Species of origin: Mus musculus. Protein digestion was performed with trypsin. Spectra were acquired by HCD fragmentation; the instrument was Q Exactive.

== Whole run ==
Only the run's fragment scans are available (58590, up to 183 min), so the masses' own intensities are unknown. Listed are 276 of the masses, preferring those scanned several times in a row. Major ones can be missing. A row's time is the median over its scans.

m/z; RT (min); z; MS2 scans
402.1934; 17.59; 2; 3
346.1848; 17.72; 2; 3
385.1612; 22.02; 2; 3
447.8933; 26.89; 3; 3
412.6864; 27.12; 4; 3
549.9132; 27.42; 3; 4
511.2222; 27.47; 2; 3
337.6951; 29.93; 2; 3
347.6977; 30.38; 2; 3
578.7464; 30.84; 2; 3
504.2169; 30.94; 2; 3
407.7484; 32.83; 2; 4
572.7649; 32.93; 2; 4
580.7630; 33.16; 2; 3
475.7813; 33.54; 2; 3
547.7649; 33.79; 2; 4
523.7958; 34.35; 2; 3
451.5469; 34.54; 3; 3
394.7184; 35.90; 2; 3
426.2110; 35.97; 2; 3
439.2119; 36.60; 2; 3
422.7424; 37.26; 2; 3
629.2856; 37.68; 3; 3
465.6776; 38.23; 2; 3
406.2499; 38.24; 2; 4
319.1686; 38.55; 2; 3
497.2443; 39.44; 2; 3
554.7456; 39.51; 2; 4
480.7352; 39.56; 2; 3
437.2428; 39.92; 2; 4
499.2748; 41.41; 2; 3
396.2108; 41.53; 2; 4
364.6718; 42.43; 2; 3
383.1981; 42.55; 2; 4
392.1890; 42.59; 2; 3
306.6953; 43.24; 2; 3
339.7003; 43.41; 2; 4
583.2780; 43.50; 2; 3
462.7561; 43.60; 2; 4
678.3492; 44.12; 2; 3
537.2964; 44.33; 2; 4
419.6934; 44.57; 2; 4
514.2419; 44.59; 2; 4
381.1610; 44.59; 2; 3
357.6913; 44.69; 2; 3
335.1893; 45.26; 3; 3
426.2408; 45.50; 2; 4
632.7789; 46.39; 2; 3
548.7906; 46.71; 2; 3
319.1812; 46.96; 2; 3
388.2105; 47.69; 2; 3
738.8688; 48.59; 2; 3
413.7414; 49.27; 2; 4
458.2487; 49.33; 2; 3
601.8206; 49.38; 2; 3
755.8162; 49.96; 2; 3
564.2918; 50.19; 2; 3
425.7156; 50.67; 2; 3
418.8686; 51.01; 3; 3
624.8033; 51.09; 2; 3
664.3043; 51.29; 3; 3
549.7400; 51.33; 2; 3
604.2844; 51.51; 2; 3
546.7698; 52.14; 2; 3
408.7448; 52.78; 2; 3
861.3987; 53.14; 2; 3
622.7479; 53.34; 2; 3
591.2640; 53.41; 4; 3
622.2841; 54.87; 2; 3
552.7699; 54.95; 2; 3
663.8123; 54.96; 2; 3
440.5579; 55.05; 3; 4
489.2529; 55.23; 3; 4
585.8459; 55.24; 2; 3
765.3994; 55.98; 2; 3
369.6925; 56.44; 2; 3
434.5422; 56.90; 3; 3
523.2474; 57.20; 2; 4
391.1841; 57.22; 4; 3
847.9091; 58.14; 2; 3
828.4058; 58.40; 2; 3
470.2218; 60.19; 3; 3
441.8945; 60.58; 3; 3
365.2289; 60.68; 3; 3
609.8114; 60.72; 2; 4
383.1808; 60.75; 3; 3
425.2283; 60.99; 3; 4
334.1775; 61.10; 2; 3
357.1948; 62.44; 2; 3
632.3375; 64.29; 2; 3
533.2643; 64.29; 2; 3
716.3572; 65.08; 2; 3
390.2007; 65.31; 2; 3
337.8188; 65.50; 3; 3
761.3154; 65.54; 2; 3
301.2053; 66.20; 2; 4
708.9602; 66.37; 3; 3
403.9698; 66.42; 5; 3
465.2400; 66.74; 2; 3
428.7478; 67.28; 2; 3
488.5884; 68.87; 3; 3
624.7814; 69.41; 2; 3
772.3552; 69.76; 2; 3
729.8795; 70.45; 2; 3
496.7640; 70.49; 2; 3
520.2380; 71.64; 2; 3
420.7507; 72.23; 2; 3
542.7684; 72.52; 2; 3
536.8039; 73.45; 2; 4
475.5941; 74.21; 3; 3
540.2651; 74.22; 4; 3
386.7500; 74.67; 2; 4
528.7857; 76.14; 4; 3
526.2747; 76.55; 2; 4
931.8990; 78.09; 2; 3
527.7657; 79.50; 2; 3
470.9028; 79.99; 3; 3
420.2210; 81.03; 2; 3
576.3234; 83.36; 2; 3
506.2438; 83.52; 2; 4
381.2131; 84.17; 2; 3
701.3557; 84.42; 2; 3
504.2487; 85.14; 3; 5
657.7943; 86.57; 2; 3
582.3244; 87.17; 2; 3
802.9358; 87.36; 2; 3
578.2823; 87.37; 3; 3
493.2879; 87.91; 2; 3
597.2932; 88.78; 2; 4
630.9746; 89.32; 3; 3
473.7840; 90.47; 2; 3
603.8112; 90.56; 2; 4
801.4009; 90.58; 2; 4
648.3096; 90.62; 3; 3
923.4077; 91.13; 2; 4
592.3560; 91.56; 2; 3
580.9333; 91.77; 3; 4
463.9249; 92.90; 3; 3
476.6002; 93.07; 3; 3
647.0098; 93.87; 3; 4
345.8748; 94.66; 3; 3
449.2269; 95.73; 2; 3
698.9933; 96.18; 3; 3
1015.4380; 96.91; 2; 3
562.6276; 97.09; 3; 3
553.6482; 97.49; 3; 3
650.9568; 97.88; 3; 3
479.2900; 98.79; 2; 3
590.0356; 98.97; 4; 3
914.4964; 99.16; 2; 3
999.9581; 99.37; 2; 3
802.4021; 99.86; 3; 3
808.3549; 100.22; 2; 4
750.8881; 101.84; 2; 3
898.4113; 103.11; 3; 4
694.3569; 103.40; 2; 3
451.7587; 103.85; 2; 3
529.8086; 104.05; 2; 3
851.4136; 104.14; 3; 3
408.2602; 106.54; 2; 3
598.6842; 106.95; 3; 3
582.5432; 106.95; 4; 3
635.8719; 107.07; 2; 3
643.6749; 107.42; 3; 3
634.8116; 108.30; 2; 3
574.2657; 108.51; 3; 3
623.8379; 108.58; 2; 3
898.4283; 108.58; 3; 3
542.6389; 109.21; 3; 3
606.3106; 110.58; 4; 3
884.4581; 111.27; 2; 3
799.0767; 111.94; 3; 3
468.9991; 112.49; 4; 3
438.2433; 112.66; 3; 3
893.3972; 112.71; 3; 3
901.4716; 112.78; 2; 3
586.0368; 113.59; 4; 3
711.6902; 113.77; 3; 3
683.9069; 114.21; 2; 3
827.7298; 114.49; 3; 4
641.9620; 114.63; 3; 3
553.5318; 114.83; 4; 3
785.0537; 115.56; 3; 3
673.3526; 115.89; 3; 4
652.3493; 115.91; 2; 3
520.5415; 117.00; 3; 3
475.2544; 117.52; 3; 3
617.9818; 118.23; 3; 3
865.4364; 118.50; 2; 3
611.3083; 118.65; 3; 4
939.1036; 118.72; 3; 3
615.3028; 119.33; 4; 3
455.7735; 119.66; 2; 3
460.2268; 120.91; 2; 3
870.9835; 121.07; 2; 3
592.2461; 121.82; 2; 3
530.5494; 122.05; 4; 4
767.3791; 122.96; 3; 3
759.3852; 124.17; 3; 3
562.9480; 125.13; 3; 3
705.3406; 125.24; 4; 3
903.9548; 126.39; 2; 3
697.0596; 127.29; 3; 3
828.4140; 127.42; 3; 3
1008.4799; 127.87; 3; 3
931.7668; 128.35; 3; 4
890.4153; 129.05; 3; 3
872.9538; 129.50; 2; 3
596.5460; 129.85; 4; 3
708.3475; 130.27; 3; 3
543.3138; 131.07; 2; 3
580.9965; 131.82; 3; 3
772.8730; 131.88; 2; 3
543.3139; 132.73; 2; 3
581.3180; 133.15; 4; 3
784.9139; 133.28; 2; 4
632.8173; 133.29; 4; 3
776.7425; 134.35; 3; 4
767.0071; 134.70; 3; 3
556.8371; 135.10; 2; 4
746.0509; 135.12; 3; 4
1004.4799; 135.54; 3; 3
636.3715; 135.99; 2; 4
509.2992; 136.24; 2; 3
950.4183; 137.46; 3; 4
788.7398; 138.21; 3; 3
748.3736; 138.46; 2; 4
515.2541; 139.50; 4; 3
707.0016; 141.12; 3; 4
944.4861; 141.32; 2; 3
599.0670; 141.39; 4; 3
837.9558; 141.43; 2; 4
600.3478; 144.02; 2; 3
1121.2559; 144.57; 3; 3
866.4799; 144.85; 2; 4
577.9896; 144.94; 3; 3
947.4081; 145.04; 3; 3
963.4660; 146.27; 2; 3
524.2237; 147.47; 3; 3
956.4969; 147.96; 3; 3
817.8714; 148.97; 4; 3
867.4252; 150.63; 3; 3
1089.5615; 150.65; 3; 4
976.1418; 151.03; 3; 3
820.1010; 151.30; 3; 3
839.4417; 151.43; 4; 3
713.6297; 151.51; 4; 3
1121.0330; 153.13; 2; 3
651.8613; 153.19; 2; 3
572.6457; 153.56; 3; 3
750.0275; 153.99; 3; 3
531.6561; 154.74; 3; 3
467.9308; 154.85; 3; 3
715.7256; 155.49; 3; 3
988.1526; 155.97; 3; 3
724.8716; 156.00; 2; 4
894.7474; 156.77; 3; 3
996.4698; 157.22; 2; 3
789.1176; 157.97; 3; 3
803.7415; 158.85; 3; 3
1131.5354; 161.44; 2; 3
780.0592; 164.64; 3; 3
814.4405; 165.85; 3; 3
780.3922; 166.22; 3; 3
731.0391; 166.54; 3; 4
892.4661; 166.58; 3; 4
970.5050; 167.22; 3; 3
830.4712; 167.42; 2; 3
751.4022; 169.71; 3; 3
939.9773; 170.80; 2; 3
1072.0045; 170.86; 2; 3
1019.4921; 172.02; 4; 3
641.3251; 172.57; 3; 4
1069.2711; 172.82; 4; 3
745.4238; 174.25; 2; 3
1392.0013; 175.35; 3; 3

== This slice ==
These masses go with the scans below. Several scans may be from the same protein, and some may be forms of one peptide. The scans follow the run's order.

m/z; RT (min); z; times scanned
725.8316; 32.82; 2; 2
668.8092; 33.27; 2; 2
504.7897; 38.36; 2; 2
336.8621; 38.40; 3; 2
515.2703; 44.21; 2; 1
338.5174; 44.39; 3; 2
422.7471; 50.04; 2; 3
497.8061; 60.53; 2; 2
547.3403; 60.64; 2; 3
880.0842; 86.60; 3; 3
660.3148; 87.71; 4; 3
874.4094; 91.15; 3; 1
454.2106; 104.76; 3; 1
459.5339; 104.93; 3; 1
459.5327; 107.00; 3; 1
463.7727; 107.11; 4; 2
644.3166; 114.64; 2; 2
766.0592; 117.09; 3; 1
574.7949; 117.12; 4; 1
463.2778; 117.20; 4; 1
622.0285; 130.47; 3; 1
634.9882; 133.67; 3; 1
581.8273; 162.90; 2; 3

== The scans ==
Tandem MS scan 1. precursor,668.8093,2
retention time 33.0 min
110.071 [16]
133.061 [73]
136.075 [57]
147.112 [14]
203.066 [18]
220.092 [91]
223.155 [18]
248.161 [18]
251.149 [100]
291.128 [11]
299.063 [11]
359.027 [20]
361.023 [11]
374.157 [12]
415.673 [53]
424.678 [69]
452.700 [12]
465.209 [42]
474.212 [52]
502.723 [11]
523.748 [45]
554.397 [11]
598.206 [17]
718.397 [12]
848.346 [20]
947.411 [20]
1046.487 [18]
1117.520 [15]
Possible sequences:
#1 LHDEDHTVVASN	0.99
Source protein: Propionyl-CoA carboxylase alpha chain, mitochondrial (Pcca, Q91ZA3)
Annotated peaks:
imm H: 110.07
y1: 133.06
y2-NH3: 203.07
y2: 220.09
a2: 223.16
b2: 251.15
y3: 291.13
b6++: 374.16
b7-H2O++: 415.67
b7++: 424.68
b8-H2O++: 465.21
b8++: 474.21
b9++: 523.75
b7: 848.35
b8: 947.41
b9: 1046.49
b10: 1117.52

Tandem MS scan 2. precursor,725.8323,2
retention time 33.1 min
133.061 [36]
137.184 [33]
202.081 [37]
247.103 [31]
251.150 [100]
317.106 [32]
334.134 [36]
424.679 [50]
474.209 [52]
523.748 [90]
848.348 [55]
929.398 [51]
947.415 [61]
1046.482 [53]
Against scan 1, the neutral mass is about 114.05 Da heavier. Shared peaks include scan 1's b2, b7, b7++, b8, b8++, b9, b9++ and y1. Shifted by that mass: scan 1's y2 to 334.13 (y3 here).
Possible sequences:
#1 LHDEDHTVVASNN	0.99
Source protein: Propionyl-CoA carboxylase alpha chain, mitochondrial (Pcca, Q91ZA3)
Annotated peaks:
y1: 133.06
internal SN: 202.08
y2: 247.10
b2: 251.15
y3-NH3: 317.11
y3: 334.13
b7++: 424.68
b8++: 474.21
b9++: 523.75
b7: 848.35
b8-H2O: 929.40
b8: 947.42
b9: 1046.48

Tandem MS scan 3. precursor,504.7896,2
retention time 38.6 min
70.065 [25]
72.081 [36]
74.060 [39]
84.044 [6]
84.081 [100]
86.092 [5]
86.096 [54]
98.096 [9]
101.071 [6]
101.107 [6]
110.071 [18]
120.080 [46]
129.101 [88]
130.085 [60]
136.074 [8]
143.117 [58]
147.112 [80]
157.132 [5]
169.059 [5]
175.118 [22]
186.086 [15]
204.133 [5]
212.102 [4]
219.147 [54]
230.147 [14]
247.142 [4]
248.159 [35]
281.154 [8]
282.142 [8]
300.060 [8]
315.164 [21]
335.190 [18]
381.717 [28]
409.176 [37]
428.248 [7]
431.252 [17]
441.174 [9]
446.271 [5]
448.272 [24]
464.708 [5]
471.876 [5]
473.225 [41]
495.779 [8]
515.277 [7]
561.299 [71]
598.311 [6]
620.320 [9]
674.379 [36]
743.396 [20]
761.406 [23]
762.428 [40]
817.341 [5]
Possible sequences:
#1 FVK[Methyl]GDISTK	0.90
Source protein: Propionyl-CoA carboxylase alpha chain, mitochondrial (Pcca, Q91ZA3)
Annotated peaks:
imm V: 72.08
imm T: 74.06
imm K-NH3: 84.08
imm L/I: 86.10
imm K: 101.11
imm F: 120.08
y1-H2O: 129.10
y1-NH3: 130.09
y1: 147.11
a2: 219.15
y2-H2O: 230.15
b2: 247.14
y2: 248.16
b5++: 281.15
internal K[Methyl]GD: 315.16
y3: 335.19
y7++: 381.72
internal K[Methyl]GDI: 428.25
y8++: 431.25
b4: 446.27
y4: 448.27
prec-H2O++: 495.78
b5: 561.30
y6: 620.32
b6: 674.38
b7-H2O: 743.40
b7: 761.41
y7: 762.43

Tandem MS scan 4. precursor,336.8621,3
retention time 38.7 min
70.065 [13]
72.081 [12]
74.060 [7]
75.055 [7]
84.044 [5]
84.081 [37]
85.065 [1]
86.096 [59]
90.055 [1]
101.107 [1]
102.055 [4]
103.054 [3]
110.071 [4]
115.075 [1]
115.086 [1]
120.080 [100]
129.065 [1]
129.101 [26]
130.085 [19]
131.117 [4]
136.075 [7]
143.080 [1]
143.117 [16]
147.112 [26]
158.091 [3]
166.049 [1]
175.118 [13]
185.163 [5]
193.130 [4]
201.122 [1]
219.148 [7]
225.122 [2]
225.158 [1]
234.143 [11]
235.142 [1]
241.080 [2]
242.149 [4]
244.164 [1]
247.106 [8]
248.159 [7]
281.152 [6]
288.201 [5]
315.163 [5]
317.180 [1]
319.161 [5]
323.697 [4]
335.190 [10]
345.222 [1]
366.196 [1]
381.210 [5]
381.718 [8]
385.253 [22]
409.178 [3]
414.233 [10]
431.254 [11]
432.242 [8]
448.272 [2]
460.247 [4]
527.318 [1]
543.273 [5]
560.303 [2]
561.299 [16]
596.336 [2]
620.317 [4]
The same neutral mass as scan 3, in a different charge state and at about the same time. Shared peaks include that scan's b5++, y1, y2, y3, y4, y6, y7++ and y8++.
Possible sequences:
#1 FVK[Methyl]GDISTK	0.90
Source protein: Propionyl-CoA carboxylase alpha chain, mitochondrial (Pcca, Q91ZA3)
Annotated peaks:
imm V: 72.08
y1++: 74.06
imm K-NH3: 84.08
imm L/I: 86.10
imm K: 101.11
imm F: 120.08
y1-H2O: 129.10
y1-NH3: 130.09
y1: 147.11
internal IS: 201.12
a2: 219.15
y2: 248.16
b5++: 281.15
internal K[Methyl]GD: 315.16
y3-H2O: 317.18
y3: 335.19
b7++: 381.21
y7++: 381.72
internal VK[Methyl]GD: 414.23
y8++: 431.25
y4: 448.27
b5: 561.30
y6: 620.32

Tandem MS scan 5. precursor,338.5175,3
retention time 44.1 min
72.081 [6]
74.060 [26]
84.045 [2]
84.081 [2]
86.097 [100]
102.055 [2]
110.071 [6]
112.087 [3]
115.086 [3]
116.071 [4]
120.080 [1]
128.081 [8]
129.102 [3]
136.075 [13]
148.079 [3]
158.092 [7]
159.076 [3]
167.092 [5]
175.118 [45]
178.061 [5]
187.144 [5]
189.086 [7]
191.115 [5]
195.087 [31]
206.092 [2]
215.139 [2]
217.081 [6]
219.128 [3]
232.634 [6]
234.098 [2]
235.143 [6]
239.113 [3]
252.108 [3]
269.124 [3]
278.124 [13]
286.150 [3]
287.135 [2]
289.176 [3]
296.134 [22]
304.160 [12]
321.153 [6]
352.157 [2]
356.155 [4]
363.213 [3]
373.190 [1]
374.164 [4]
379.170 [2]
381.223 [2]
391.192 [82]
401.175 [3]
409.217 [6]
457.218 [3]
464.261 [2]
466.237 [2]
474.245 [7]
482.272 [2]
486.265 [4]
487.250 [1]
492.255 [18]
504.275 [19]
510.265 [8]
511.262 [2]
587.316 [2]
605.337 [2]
Possible sequences:
#1 GHTLTLSER	0.99
Source protein: Propionyl-CoA carboxylase alpha chain, mitochondrial (Pcca, Q91ZA3)
Annotated peaks:
imm T: 74.06
imm E-H2O: 84.05
imm L/I: 86.10
imm E: 102.06
imm H: 110.07
imm R-NH3: 112.09
y1-NH3: 158.09
a2: 167.09
y1: 175.12
internal TL-CO: 187.14
internal SE-CO: 189.09
b2: 195.09
internal TL: 215.14
internal SE: 217.08
internal HT: 239.11
b3-H2O: 278.12
y2-H2O: 286.15
y2-NH3: 287.14
b3: 296.13
y2: 304.16
y3-NH3: 374.16
a4: 381.22
y3: 391.19
b4: 409.22
a5: 482.27
y4-H2O: 486.27
y4-NH3: 487.25
b5-H2O: 492.26
y4: 504.28
b5: 510.27
y5-H2O: 587.32

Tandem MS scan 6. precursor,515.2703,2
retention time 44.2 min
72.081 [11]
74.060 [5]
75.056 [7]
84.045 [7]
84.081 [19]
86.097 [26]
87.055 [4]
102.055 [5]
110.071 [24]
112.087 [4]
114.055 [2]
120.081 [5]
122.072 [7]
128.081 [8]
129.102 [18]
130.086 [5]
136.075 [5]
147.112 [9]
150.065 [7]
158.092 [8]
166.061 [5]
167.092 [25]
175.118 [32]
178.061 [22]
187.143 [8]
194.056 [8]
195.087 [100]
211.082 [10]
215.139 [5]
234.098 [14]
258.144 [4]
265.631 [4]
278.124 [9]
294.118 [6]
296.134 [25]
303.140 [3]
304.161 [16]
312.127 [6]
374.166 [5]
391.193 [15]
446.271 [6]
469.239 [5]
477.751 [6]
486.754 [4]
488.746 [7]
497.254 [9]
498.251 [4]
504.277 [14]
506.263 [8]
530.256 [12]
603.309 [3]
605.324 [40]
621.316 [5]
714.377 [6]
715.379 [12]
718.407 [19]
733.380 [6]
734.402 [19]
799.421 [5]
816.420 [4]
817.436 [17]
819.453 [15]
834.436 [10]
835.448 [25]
Possible sequences:
#1 GH[Oxidation]TLTLSER	0.30
Source protein: Propionyl-CoA carboxylase alpha chain, mitochondrial (Pcca, Q91ZA3), if the peptide is right
Annotated peaks:
imm T: 74.06
imm E-H2O: 84.05
imm L/I: 86.10
imm E: 102.06
imm H: 110.07
imm R-NH3: 112.09
y1-NH3: 158.09
y1: 175.12
b2: 211.08
b3-H2O: 294.12
y2: 304.16
b3: 312.13
y3-NH3: 374.17
y3: 391.19
internal H[Oxidation]TLT: 469.24
y8-H2O++: 477.75
y8++: 486.75
y4: 504.28
prec-H2O++: 506.26
y5: 605.32
y6: 718.41
y7: 819.45

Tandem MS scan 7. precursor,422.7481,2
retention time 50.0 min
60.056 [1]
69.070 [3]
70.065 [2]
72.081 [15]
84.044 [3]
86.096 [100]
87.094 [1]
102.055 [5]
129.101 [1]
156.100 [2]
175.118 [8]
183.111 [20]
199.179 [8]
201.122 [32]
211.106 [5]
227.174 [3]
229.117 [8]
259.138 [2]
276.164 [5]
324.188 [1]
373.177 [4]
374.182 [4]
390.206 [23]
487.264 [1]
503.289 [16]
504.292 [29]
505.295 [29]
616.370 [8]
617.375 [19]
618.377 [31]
Possible sequences:
#1 EVIINTR	0.99
Source protein: Propionyl-CoA carboxylase alpha chain, mitochondrial (Pcca, Q91ZA3)
Annotated peaks:
imm V: 72.08
imm E-H2O: 84.04
imm L/I: 86.10
a1: 102.06
y1: 175.12
internal II-CO: 199.18
a2: 201.12
b2-H2O: 211.11
internal II: 227.17
b2: 229.12
y2-NH3: 259.14
y2: 276.16
b3-H2O: 324.19
y3-NH3: 373.18
y3: 390.21
y4: 503.29
y5: 616.37

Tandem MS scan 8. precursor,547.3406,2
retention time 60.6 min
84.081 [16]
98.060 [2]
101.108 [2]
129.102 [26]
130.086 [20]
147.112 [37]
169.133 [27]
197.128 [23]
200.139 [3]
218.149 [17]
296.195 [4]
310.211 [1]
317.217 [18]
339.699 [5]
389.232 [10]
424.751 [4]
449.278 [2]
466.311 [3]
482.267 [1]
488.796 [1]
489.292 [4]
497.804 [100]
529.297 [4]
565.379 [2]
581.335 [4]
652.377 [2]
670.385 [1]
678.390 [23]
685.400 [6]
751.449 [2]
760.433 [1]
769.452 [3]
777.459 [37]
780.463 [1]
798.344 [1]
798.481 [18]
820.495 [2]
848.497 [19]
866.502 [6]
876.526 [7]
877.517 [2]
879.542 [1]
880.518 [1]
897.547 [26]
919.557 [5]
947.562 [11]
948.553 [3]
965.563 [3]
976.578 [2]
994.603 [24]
Possible sequences:
#1 VPVIRPDVAK	0.99
Source protein: Propionyl-CoA carboxylase alpha chain, mitochondrial (Pcca, Q91ZA3)
Annotated peaks:
imm K-NH3: 84.08
imm K: 101.11
y1-H2O: 129.10
y1-NH3: 130.09
y1: 147.11
a2: 169.13
b2: 197.13
y2-H2O: 200.14
y2: 218.15
b3: 296.20
internal PVI: 310.21
y3: 317.22
b7++: 389.23
y8++: 449.28
internal PVIR: 466.31
internal IRPD: 482.27
y9-H2O++: 488.80
y9-NH3++: 489.29
y9++: 497.80
y5: 529.30
b5: 565.38
internal PVIRPD: 678.39
y6: 685.40
b7-NH3: 760.43
b7: 777.46
y7-H2O: 780.46
y7: 798.48
b8: 876.53
y8-H2O: 879.54
y8-NH3: 880.52
y8: 897.55
b9: 947.56
y9: 994.60

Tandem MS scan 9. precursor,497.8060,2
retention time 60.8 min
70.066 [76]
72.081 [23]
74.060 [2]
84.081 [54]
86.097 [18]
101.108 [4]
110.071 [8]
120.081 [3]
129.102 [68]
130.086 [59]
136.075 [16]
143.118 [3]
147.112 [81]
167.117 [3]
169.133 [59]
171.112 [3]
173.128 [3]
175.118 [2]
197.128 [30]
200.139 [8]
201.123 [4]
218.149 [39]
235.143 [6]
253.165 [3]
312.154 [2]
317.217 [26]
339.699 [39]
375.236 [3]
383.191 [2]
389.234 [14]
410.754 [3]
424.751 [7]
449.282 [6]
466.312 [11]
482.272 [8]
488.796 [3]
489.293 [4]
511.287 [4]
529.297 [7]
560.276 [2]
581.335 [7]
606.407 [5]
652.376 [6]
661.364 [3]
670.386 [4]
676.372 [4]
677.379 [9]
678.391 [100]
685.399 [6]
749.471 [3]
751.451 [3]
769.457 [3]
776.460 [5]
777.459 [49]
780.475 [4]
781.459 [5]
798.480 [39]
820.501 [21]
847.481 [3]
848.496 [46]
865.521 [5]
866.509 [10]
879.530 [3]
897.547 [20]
Against scan 8, the neutral mass is about 99.07 Da lighter. Shared peaks include scan 8's y1, y2, y3, y5, y6, y7, y8 and y8++. Moved by the same mass, divided by the ion's charge: scan 8's b3 to 197.13 (b2 here), b5 to 466.31 (b4 here), b7 to 678.39 (b6 here), b7++ to 339.70 (b6++ here), b8 to 777.46 (b7 here).
Possible sequences:
#1 PVIRPDVAK	0.99
Source protein: Propionyl-CoA carboxylase alpha chain, mitochondrial (Pcca, Q91ZA3)
Annotated peaks:
imm P: 70.07
imm V: 72.08
imm K-NH3: 84.08
imm L/I: 86.10
imm K: 101.11
y1-H2O: 129.10
y1-NH3: 130.09
internal VA-CO: 143.12
y1: 147.11
a2: 169.13
internal VA: 171.11
b2: 197.13
y2-H2O: 200.14
y2-NH3: 201.12
y2: 218.15
internal PDV: 312.15
y3: 317.22
b6++: 339.70
internal PDVA: 383.19
b7++: 389.23
b8++: 424.75
y8++: 449.28
b4: 466.31
internal IRPD: 482.27
prec-H2O++: 488.80
prec-NH3++: 489.29
y5-H2O: 511.29
y5: 529.30
b6-NH3: 661.36
b6: 678.39
y6: 685.40
b7: 777.46
y7-H2O: 780.48
y7-NH3: 781.46
y7: 798.48
a8: 820.50
b8: 848.50
y8-H2O: 879.53
y8: 897.55

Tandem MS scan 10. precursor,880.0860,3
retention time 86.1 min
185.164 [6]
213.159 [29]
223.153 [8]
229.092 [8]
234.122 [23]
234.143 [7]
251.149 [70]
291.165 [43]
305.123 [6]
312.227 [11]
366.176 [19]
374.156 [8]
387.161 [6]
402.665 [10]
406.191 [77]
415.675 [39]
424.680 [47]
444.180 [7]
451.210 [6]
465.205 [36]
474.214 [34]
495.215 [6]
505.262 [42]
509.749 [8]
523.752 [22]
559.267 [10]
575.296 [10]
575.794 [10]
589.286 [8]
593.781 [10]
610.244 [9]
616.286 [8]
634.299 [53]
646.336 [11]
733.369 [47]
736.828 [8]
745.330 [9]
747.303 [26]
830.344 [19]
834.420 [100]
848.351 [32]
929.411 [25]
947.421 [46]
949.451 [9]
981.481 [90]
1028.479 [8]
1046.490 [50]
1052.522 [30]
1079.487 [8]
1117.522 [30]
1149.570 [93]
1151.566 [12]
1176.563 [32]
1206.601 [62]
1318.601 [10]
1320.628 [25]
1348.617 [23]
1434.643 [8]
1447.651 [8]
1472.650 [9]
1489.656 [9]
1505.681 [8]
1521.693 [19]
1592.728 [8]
Relative to scan 2, this peptide measures about 1187.59 Da heavier. Recurring here: that scan's b2, b7, b7++, b8, b8++, b9 and b9++. Shifted by that mass: scan 2's y1 to 1320.63 (y13 here), y3 to 1521.69 (y15 here).
Possible sequences:
#1 LHDEDHTVVASNNGPAFTVEVDGSK	0.99
Source protein: Propionyl-CoA carboxylase alpha chain, mitochondrial (Pcca, Q91ZA3)
Annotated peaks:
a2: 223.15
internal NN: 229.09
y2: 234.14
b2: 251.15
y3: 291.17
b3: 366.18
b6++: 374.16
internal ASNN: 387.16
y4: 406.19
b7-H2O++: 415.68
b7++: 424.68
b8-H2O++: 465.21
b8++: 474.21
b4: 495.22
y5: 505.26
b9++: 523.75
b10++: 559.27
y11++: 575.30
y11++ iso1: 575.79
b11-H2O++: 593.78
b5: 610.24
y6-H2O: 616.29
y6: 634.30
y7: 733.37
b14-NH3++: 736.83
b14++: 745.33
b6: 747.30
b7-H2O: 830.34
y8: 834.42
b7: 848.35
b8-H2O: 929.41
b8: 947.42
y9: 981.48
b9-H2O: 1028.48
b9: 1046.49
y10: 1052.52
b10: 1117.52
y11: 1149.57
y12: 1206.60
b12: 1318.60
y13: 1320.63
b14-NH3: 1472.65
b14: 1489.66
y15: 1521.69
y16: 1592.73

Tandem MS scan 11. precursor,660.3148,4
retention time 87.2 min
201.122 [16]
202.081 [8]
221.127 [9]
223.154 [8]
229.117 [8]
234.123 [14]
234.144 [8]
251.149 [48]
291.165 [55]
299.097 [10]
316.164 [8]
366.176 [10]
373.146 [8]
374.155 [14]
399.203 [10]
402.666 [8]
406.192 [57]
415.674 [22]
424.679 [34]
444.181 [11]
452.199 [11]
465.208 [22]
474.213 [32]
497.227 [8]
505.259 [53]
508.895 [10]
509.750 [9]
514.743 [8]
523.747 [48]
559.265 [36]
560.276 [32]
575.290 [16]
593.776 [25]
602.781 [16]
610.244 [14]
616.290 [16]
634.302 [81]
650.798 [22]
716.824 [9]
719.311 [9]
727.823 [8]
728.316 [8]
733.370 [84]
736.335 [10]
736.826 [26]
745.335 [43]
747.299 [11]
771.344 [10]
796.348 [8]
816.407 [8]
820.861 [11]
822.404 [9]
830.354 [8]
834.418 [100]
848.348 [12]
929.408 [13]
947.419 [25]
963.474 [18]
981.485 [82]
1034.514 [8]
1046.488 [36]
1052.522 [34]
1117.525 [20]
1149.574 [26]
The same neutral mass as scan 10, in a different charge state. The peaks in common include scan 10's y5, y6, y7, y8, y9, y10, y11 and y11++.
Possible sequences:
#1 LHDEDHTVVASNNGPAFTVEVDGSK	0.99
Source protein: Propionyl-CoA carboxylase alpha chain, mitochondrial (Pcca, Q91ZA3)
Annotated peaks:
internal TV: 201.12
internal SN: 202.08
a2: 223.15
internal VE: 229.12
y2: 234.14
b2: 251.15
y3: 291.17
internal PAF: 316.16
b3: 366.18
internal SNNG: 373.15
b6++: 374.16
y4: 406.19
b7-H2O++: 415.67
b7++: 424.68
b8-H2O++: 465.21
b8++: 474.21
b14+++: 497.23
y5: 505.26
b9-H2O++: 514.74
b9++: 523.75
b10++: 559.27
y11++: 575.29
b11-H2O++: 593.78
b11++: 602.78
b5: 610.24
y6-H2O: 616.29
y6: 634.30
b12-H2O++: 650.80
b13++: 716.82
a6: 719.31
y7: 733.37
b14-H2O++: 736.34
b14-NH3++: 736.83
b14++: 745.34
b6: 747.30
y8-H2O: 816.41
b16-NH3++: 820.86
y8: 834.42
b7: 848.35
b8-H2O: 929.41
b8: 947.42
y9-H2O: 963.47
y9: 981.49
y10-H2O: 1034.51
b9: 1046.49
y10: 1052.52
b10: 1117.53
y11: 1149.57

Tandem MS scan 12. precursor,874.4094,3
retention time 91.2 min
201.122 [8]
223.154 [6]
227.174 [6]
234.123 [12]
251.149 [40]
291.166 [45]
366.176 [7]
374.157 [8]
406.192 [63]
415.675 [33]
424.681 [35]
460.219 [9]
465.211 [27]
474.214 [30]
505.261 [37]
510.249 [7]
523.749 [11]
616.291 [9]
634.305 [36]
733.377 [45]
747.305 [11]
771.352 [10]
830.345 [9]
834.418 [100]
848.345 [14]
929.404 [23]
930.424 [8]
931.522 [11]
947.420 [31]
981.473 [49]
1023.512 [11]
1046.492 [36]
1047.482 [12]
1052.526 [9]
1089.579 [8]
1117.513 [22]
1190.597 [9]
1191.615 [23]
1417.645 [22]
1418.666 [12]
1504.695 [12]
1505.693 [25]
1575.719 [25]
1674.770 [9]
Possible sequences:
#1 LHDEDHTVVASN[Ammonia-loss]NGPAFTVEVDGSK	0.35
#2 LHDEDHTVVASNN[Ammonia-loss]GPAFTVEVDGSK	0.35
Localization is not certain.
Source protein: Propionyl-CoA carboxylase alpha chain, mitochondrial (Pcca, Q91ZA3), if the peptide is right
Annotated peaks, assuming the first:
internal TV: 201.12
a2: 223.15
b2: 251.15
y3: 291.17
b3: 366.18
b6++: 374.16
y4: 406.19
b7-H2O++: 415.68
b7++: 424.68
b8-H2O++: 465.21
b8++: 474.21
y5: 505.26
b9++: 523.75
y6-H2O: 616.29
y6: 634.31
y7: 733.38
b6: 747.31
b7-H2O: 830.35
y8: 834.42
b7: 848.35
b8-H2O: 929.40
b8: 947.42
y9: 981.47
b9: 1046.49
y10: 1052.53
b10: 1117.51
y14: 1417.65
y15: 1504.70
y16: 1575.72
y17: 1674.77

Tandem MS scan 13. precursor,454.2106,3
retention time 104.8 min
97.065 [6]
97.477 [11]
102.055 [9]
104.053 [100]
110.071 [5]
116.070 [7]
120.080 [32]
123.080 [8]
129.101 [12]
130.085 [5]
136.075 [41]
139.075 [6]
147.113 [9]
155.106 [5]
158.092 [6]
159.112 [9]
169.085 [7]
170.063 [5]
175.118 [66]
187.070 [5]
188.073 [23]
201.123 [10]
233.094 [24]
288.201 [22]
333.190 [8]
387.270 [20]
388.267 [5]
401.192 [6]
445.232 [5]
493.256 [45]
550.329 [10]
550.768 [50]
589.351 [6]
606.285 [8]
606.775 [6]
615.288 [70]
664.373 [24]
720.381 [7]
Possible sequences:
#1 MEDALDNYVIR plus a sodium ion in place of a proton (+21.982 Da), site not determined	0.90
Source protein: Propionyl-CoA carboxylase alpha chain, mitochondrial (Pcca, Q91ZA3)
Annotated peaks:
imm E: 102.06
imm M: 104.05
imm Y: 136.08
y1-NH3: 158.09
y1: 175.12
internal DA: 187.07
a2: 233.09
y2: 288.20
y3: 387.27
y6++: 401.19
y8++: 493.26
y4: 550.33
y9++: 550.77
y10-H2O++: 606.29
y10-NH3++: 606.78
y10++: 615.29
y5: 664.37

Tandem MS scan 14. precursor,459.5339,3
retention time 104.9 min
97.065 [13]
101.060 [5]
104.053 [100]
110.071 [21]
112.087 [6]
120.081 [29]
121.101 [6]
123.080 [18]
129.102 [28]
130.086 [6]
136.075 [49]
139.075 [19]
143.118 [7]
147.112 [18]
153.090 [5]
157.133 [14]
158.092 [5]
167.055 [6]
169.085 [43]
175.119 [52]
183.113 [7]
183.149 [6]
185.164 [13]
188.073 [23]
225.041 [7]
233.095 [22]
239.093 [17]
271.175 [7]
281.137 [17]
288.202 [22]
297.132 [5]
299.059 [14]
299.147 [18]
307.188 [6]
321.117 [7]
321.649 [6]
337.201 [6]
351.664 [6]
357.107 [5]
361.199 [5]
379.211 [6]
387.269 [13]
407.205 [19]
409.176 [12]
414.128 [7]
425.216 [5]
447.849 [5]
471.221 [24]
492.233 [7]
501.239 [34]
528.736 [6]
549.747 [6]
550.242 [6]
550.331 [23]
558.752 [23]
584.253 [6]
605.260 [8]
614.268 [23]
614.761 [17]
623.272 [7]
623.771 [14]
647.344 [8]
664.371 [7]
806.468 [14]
Relative to scan 13, the neutral mass is about 15.97 Da heavier. Shared peaks include that scan's y1, y2, y3, y4 and y5. Shifted by that mass, divided by the ion's charge: scan 13's y6++ to 409.18, y8++ to 501.24, y9++ to 558.75, y10++ to 623.27.
Possible sequences:
#1 MEDALDNYVIR and a calcium ion in place of two protons (+37.947 Da), position not fixed by the fragments	0.90
Source protein: Propionyl-CoA carboxylase alpha chain, mitochondrial (Pcca, Q91ZA3)
Annotated peaks:
imm M: 104.05
imm R-NH3: 112.09
imm Y: 136.08
y1-NH3: 158.09
y1: 175.12
a2: 233.10
y2-NH3: 271.18
y2: 288.20
y3: 387.27
y6++: 409.18
y8-H2O++: 492.23
y8++: 501.24
y9-H2O++: 549.75
y9-NH3++: 550.24
y4: 550.33
y9++: 558.75
y10-H2O++: 614.27
y10-NH3++: 614.76
y10++: 623.27
y5-NH3: 647.34
y5: 664.37

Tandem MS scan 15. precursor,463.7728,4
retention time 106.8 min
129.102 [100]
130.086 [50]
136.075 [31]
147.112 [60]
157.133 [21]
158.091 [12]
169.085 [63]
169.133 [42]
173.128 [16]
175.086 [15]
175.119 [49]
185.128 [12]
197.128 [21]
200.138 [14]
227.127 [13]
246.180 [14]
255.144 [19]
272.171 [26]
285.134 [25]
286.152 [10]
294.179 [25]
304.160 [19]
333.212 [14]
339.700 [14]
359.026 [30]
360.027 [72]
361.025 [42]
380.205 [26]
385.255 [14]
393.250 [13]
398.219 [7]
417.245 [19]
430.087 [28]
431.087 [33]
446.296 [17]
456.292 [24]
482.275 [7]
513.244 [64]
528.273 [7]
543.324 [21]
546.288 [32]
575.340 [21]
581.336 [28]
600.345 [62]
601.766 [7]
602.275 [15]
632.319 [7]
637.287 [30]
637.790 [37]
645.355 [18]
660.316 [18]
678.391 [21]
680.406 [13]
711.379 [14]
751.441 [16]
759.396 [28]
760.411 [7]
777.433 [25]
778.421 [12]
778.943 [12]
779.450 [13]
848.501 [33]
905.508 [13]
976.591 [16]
Possible sequences:
#1 VPVIRPDVAKW[Oxidation]ELSVK	0.70
Source protein: Propionyl-CoA carboxylase alpha chain, mitochondrial (Pcca, Q91ZA3), if the peptide is right
Annotated peaks:
y1-H2O: 129.10
y1-NH3: 130.09
y1: 147.11
a2: 169.13
b2: 197.13
y2: 246.18
y3: 333.21
y6-H2O++: 380.21
y4: 446.30
y5: 575.34
internal PVIRPD: 678.39
y6-H2O: 759.40
y13++: 778.94
y13++ iso1: 779.45
y7: 905.51

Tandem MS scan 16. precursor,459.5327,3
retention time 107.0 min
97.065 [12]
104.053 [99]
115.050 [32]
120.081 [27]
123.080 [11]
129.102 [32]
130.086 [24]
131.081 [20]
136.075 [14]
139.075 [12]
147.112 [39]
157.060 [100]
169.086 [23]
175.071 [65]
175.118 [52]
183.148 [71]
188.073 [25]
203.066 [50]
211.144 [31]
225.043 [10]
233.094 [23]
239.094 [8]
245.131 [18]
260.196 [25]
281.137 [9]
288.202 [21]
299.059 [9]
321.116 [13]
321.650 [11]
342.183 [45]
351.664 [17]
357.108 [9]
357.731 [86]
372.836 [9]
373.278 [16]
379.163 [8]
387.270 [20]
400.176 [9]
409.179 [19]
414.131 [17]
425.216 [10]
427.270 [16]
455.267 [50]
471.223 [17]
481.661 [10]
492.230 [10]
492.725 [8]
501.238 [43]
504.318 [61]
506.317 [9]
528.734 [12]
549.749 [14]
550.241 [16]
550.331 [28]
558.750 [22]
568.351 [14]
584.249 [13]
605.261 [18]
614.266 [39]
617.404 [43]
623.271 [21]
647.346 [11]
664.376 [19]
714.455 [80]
Same precursor as scan 14, but 2 min later. The peaks in common include scan 14's y2, y3, y4, y5, y6++, y8++, y9++ and y10++.
Possible sequences:
#1 MEDALDNYVIR with a calcium ion in place of two protons (+37.947 Da) (unlocalised)	0.90
Source protein: Propionyl-CoA carboxylase alpha chain, mitochondrial (Pcca, Q91ZA3)
Annotated peaks:
imm M: 104.05
imm Y: 136.08
y1: 175.12
a2: 233.09
y2: 288.20
y9+++: 372.84
y3: 387.27
y6-H2O++: 400.18
y6++: 409.18
y8-H2O++: 492.23
y8-NH3++: 492.73
y8++: 501.24
y9-H2O++: 549.75
y9-NH3++: 550.24
y4: 550.33
y9++: 558.75
y10-H2O++: 614.27
y10++: 623.27
y5-NH3: 647.35
y5: 664.38

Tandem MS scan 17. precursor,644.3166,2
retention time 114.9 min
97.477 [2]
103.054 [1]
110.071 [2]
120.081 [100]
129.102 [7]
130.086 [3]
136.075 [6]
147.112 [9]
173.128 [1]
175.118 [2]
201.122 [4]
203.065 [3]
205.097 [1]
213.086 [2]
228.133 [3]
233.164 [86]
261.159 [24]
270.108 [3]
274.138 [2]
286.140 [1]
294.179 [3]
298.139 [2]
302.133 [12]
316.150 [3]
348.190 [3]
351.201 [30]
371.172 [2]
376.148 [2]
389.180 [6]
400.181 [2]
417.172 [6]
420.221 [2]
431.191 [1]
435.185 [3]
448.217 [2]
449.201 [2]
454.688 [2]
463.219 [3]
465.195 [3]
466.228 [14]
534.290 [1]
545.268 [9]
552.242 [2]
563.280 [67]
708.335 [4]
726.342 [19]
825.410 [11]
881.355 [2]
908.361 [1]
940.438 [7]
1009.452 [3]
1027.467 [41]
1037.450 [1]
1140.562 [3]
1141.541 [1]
Possible sequences:
#1 FLSDVYPDGFK	0.99
Source protein: Propionyl-CoA carboxylase alpha chain, mitochondrial (Pcca, Q91ZA3)
Annotated peaks:
imm F: 120.08
y1-H2O: 129.10
y1-NH3: 130.09
imm Y: 136.08
y1: 147.11
internal LS-CO: 173.13
internal LS: 201.12
internal SD: 203.07
internal GF: 205.10
internal PD: 213.09
a2: 233.16
b2: 261.16
internal PDG: 270.11
y2: 294.18
internal LSD-H2O: 298.14
internal SDV: 302.13
internal LSD: 316.15
b3: 348.19
y3: 351.20
internal YPD: 376.15
internal PDGF: 417.17
y4-H2O: 448.22
y4-NH3: 449.20
b4: 463.22
internal SDVY: 465.20
y4: 466.23
y5-H2O: 545.27
y5: 563.28
y6-H2O: 708.34
y6: 726.34
y7: 825.41
y8: 940.44
y9-H2O: 1009.45
y9: 1027.47
y10: 1140.56

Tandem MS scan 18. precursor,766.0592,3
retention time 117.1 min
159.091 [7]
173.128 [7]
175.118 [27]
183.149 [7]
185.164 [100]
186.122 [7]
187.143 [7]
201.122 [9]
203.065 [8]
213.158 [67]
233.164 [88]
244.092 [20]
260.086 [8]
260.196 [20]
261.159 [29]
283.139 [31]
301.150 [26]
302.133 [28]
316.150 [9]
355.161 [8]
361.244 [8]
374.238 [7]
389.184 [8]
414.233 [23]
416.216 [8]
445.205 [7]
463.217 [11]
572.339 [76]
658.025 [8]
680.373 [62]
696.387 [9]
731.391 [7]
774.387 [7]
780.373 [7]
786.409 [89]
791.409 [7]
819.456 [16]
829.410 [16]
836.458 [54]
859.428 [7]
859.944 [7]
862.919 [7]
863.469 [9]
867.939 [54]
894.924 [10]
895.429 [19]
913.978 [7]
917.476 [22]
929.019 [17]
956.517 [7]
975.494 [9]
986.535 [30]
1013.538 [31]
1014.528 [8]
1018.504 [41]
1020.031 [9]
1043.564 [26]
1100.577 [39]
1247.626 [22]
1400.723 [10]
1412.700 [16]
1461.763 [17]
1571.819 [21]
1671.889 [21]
Possible sequences:
#1 FLSDVYPDGFK[Methyl]GHTLTLSER	0.40
Source protein: Propionyl-CoA carboxylase alpha chain, mitochondrial (Pcca, Q91ZA3), if the peptide is right
Annotated peaks:
y1: 175.12
a2: 233.16
b2: 261.16
internal SDV: 302.13
internal LSD: 316.15
b4-H2O: 445.21
b4: 463.22
y12++: 680.37
y14++: 786.41
y7: 819.46
y15-NH3++: 859.43
y15++: 867.94
y16++: 917.48
y8: 956.52
y9: 1013.54
y18++: 1018.50
y14: 1571.82

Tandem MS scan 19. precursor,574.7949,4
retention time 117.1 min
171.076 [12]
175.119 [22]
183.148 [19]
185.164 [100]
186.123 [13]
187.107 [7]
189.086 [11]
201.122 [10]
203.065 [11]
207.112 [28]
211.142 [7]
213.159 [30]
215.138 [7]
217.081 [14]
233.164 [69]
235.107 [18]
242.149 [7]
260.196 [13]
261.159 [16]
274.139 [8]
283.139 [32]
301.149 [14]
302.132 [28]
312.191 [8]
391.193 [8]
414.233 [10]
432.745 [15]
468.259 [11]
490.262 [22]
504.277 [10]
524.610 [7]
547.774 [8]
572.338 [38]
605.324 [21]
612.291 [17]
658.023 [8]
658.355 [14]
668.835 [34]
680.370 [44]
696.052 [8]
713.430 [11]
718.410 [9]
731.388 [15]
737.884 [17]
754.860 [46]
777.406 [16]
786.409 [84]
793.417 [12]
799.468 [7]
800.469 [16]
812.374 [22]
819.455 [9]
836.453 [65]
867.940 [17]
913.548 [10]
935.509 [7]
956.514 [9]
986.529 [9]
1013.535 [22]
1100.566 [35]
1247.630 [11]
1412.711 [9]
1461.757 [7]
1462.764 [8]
Relative to scan 5, this peptide measures about 1282.62 Da heavier. The peaks in common include scan 5's y1, y3 and y4.
Possible sequences:
#1 FLSDVYPDGFK[Methyl]GHTLTLSER	0.85
Source protein: Propionyl-CoA carboxylase alpha chain, mitochondrial (Pcca, Q91ZA3)
Annotated peaks:
y1: 175.12
a2: 233.16
b2: 261.16
internal SDV: 302.13
y3: 391.19
y4: 504.28
y14+++: 524.61
y5: 605.32
y12++: 680.37
y6: 718.41
y13++: 737.88
y14-H2O++: 777.41
y14++: 786.41
y7: 819.46
y15++: 867.94
y8: 956.51
y9: 1013.54

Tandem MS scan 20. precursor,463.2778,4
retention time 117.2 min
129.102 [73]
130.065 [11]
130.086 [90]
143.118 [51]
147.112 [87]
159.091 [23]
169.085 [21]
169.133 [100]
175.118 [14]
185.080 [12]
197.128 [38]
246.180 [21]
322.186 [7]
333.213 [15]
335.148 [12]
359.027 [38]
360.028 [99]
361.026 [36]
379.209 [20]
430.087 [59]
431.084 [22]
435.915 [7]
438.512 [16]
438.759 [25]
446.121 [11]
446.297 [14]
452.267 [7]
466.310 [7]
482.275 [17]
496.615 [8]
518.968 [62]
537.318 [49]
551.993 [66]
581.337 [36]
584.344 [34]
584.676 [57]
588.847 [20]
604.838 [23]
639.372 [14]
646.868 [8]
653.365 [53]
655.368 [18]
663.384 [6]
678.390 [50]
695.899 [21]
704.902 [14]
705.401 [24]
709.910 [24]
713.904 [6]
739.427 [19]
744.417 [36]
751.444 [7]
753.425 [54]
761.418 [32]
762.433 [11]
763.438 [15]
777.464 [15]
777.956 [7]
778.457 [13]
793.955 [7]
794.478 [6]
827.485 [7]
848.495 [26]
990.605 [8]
Against scan 8, the neutral mass is about 756.42 Da heavier. The peaks in common include scan 8's b2, b7 and y1. Shifted by that mass, divided by the ion's charge: that scan's y8++ to 827.49 (y14++ here).
Possible sequences:
#1 VPVIRPDVAK[Methyl]WELSVK	0.90
Source protein: Propionyl-CoA carboxylase alpha chain, mitochondrial (Pcca, Q91ZA3)
Annotated peaks:
y1-H2O: 129.10
y1-NH3: 130.09
y1: 147.11
imm W: 159.09
a2: 169.13
b2: 197.13
y2: 246.18
y3: 333.21
y15++++: 438.51
y15++++ iso1: 438.76
y4: 446.30
y7++: 452.27
internal PVIR: 466.31
internal IRPD: 482.28
y13+++: 518.97
y9++: 537.32
y14+++: 551.99
y15+++: 584.34
y15+++ iso1: 584.68
internal PVIRPD: 678.39
y6: 761.42
b7: 777.46
y13++: 777.96
y13++ iso1: 778.46
b14-H2O++: 793.96
y14++: 827.49

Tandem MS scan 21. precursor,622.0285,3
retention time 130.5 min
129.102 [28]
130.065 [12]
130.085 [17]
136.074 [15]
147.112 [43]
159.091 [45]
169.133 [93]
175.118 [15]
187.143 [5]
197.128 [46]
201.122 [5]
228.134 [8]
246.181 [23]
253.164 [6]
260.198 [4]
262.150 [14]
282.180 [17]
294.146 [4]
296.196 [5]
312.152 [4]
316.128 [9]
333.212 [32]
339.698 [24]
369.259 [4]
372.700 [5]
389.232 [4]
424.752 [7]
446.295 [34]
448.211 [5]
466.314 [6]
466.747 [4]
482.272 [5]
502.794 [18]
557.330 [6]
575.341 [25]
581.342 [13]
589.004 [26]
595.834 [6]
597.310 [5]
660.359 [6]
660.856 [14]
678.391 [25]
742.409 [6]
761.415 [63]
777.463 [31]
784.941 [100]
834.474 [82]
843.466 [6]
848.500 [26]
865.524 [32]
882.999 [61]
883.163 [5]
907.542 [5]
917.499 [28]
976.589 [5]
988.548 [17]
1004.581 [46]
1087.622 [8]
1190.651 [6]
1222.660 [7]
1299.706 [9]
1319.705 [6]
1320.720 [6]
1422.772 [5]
Compared with scan 20, the neutral mass is about 13.98 Da heavier. Recurring here: scan 20's b2, b7, y1, y2, y3, y4 and y6. Moved by the same mass, divided by the ion's charge: that scan's y13++ to 784.94, y14++ to 834.47, y15+++ to 589.00.
Possible sequences:
#1 VPVIRPDVAK[Formyl]WELSVK	0.90
Source protein: Propionyl-CoA carboxylase alpha chain, mitochondrial (Pcca, Q91ZA3)
Annotated peaks:
y1-H2O: 129.10
y1-NH3: 130.09
y1: 147.11
imm W: 159.09
a2: 169.13
b2: 197.13
internal LS: 201.12
internal AK[Formyl]: 228.13
y2: 246.18
b3: 296.20
internal PDV: 312.15
internal WE: 316.13
y3: 333.21
internal VIR: 369.26
y6-NH3++: 372.70
b7++: 389.23
y4: 446.30
internal PVIR: 466.31
internal IRPD: 482.27
y5-H2O: 557.33
y5: 575.34
y15+++: 589.00
internal PVIRPD: 678.39
y6: 761.42
b7: 777.46
y13++: 784.94
y14++: 834.47
y15++: 883.00
y7: 917.50
y8: 988.55

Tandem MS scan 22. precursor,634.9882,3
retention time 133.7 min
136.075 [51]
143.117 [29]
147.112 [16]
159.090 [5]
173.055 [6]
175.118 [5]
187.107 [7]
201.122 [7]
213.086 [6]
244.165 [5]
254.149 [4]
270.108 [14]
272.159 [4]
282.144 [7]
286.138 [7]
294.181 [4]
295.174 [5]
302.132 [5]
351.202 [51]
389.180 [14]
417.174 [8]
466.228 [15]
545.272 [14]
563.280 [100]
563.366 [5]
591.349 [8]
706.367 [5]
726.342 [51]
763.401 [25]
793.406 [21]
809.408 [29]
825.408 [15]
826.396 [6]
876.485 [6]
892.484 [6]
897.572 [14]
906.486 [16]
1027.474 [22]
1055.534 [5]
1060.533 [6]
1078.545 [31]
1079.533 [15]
Against scan 17, this peptide measures about 615.32 Da heavier. The peaks in common include scan 17's y1, y2, y3, y4, y5, y6, y7 and y9. Shifted by that mass: that scan's b2 to 876.49 (b8 here), b4 to 1078.55 (b10 here).
Possible sequences:
#1 GDISTK[Methyl]FLSDVYPDGFK	0.85
Source protein: Propionyl-CoA carboxylase alpha chain, mitochondrial (Pcca, Q91ZA3)
Annotated peaks:
imm Y: 136.08
y1: 147.11
b2: 173.06
internal IS: 201.12
internal PD: 213.09
internal TK[Methyl]: 244.17
internal PDG: 270.11
y5++: 282.14
b3: 286.14
y2: 294.18
internal SDV: 302.13
y3: 351.20
internal PDGF: 417.17
y4: 466.23
y5-H2O: 545.27
y5: 563.28
y12-H2O++: 706.37
y6: 726.34
b7: 763.40
y14++: 809.41
y7: 825.41
b8: 876.49
y9: 1027.47
b10-H2O: 1060.53
b10: 1078.55

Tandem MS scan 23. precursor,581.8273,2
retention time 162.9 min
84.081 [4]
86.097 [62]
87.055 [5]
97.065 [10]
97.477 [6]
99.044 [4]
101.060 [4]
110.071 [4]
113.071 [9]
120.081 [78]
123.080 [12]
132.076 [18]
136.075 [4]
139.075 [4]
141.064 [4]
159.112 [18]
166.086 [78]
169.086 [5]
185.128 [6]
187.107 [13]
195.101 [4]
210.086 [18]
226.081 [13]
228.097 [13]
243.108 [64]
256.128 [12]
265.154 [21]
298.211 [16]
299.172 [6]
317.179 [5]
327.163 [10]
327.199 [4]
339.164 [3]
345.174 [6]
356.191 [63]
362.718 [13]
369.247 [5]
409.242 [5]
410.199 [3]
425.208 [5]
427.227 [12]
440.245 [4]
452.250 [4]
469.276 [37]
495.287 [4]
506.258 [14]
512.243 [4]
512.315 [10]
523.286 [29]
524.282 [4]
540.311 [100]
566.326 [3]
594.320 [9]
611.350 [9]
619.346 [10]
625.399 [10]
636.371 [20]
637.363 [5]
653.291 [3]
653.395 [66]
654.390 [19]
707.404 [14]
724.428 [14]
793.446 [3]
Possible sequences:
#1 NQLLAIASSVF	0.99
Source protein: Propionyl-CoA carboxylase alpha chain, mitochondrial (Pcca, Q91ZA3)
Annotated peaks:
imm L/I: 86.10
a1: 87.06
imm F: 120.08
internal SV-CO: 159.11
y1: 166.09
internal LA: 185.13
internal SV: 187.11
b2-NH3: 226.08
b2: 243.11
y2: 265.15
internal LLA: 298.21
b3-NH3: 339.16
internal ASSV: 345.17
b3: 356.19
internal LAIA: 369.25
b4-NH3: 452.25
b4: 469.28
a5: 512.32
b5-NH3: 523.29
b5: 540.31
a6: 625.40
b6-NH3: 636.37
b6: 653.40
b7-NH3: 707.40
b7: 724.43
b8-H2O: 793.45

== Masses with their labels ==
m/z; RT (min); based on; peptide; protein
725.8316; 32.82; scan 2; LHDEDHTVVASNN; Pcca
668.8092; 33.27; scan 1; LHDEDHTVVASN; Pcca
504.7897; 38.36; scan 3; FVK[Methyl]GDISTK; Pcca
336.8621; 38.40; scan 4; FVK[Methyl]GDISTK; Pcca
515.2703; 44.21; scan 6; GH[Oxidation]TLTLSER (only a guess); Pcca, if the peptide is right
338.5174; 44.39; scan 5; GHTLTLSER; Pcca
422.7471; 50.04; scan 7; EVIINTR; Pcca
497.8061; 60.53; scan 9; PVIRPDVAK; Pcca
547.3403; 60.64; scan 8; VPVIRPDVAK; Pcca
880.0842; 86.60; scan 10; LHDEDHTVVASNNGPAFTVEVDGSK; Pcca
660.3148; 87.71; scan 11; LHDEDHTVVASNNGPAFTVEVDGSK; Pcca
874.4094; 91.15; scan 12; LHDEDHTVVASN[Ammonia-loss]NGPAFTVEVDGSK (only a guess); Pcca, if the peptide is right
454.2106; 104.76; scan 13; MEDALDNYVIR, carrying a sodium ion in place of a proton (+21.982 Da) at an undetermined site; Pcca
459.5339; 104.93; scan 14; MEDALDNYVIR with a calcium ion in place of two protons (+37.947 Da) (unlocalised); Pcca
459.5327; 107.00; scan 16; MEDALDNYVIR and a calcium ion in place of two protons (+37.947 Da), position not fixed by the fragments; Pcca
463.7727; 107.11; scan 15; VPVIRPDVAKW[Oxidation]ELSVK (uncertain); Pcca, if the peptide is right
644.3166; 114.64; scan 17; FLSDVYPDGFK; Pcca
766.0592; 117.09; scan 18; FLSDVYPDGFK[Methyl]GHTLTLSER (only a guess); Pcca, if the peptide is right
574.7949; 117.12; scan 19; FLSDVYPDGFK[Methyl]GHTLTLSER; Pcca
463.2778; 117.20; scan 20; VPVIRPDVAK[Methyl]WELSVK; Pcca
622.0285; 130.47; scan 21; VPVIRPDVAK[Formyl]WELSVK; Pcca
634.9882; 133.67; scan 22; GDISTK[Methyl]FLSDVYPDGFK; Pcca
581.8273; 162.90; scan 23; NQLLAIASSVF; Pcca

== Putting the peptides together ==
- Scans 1, 2, 3, 4, 5, 7, 8, 9, 10, 11, 13, 14, 16, 17, 19, 20, 21, 22 and 23: 14 peptides of Propionyl-CoA carboxylase alpha chain, mitochondrial (Pcca, Q91ZA3). These scans cover residues 462-472, 483-529 and 545-585 of its 724 residues. Scans 6, 12, 15 and 18 may belong here too.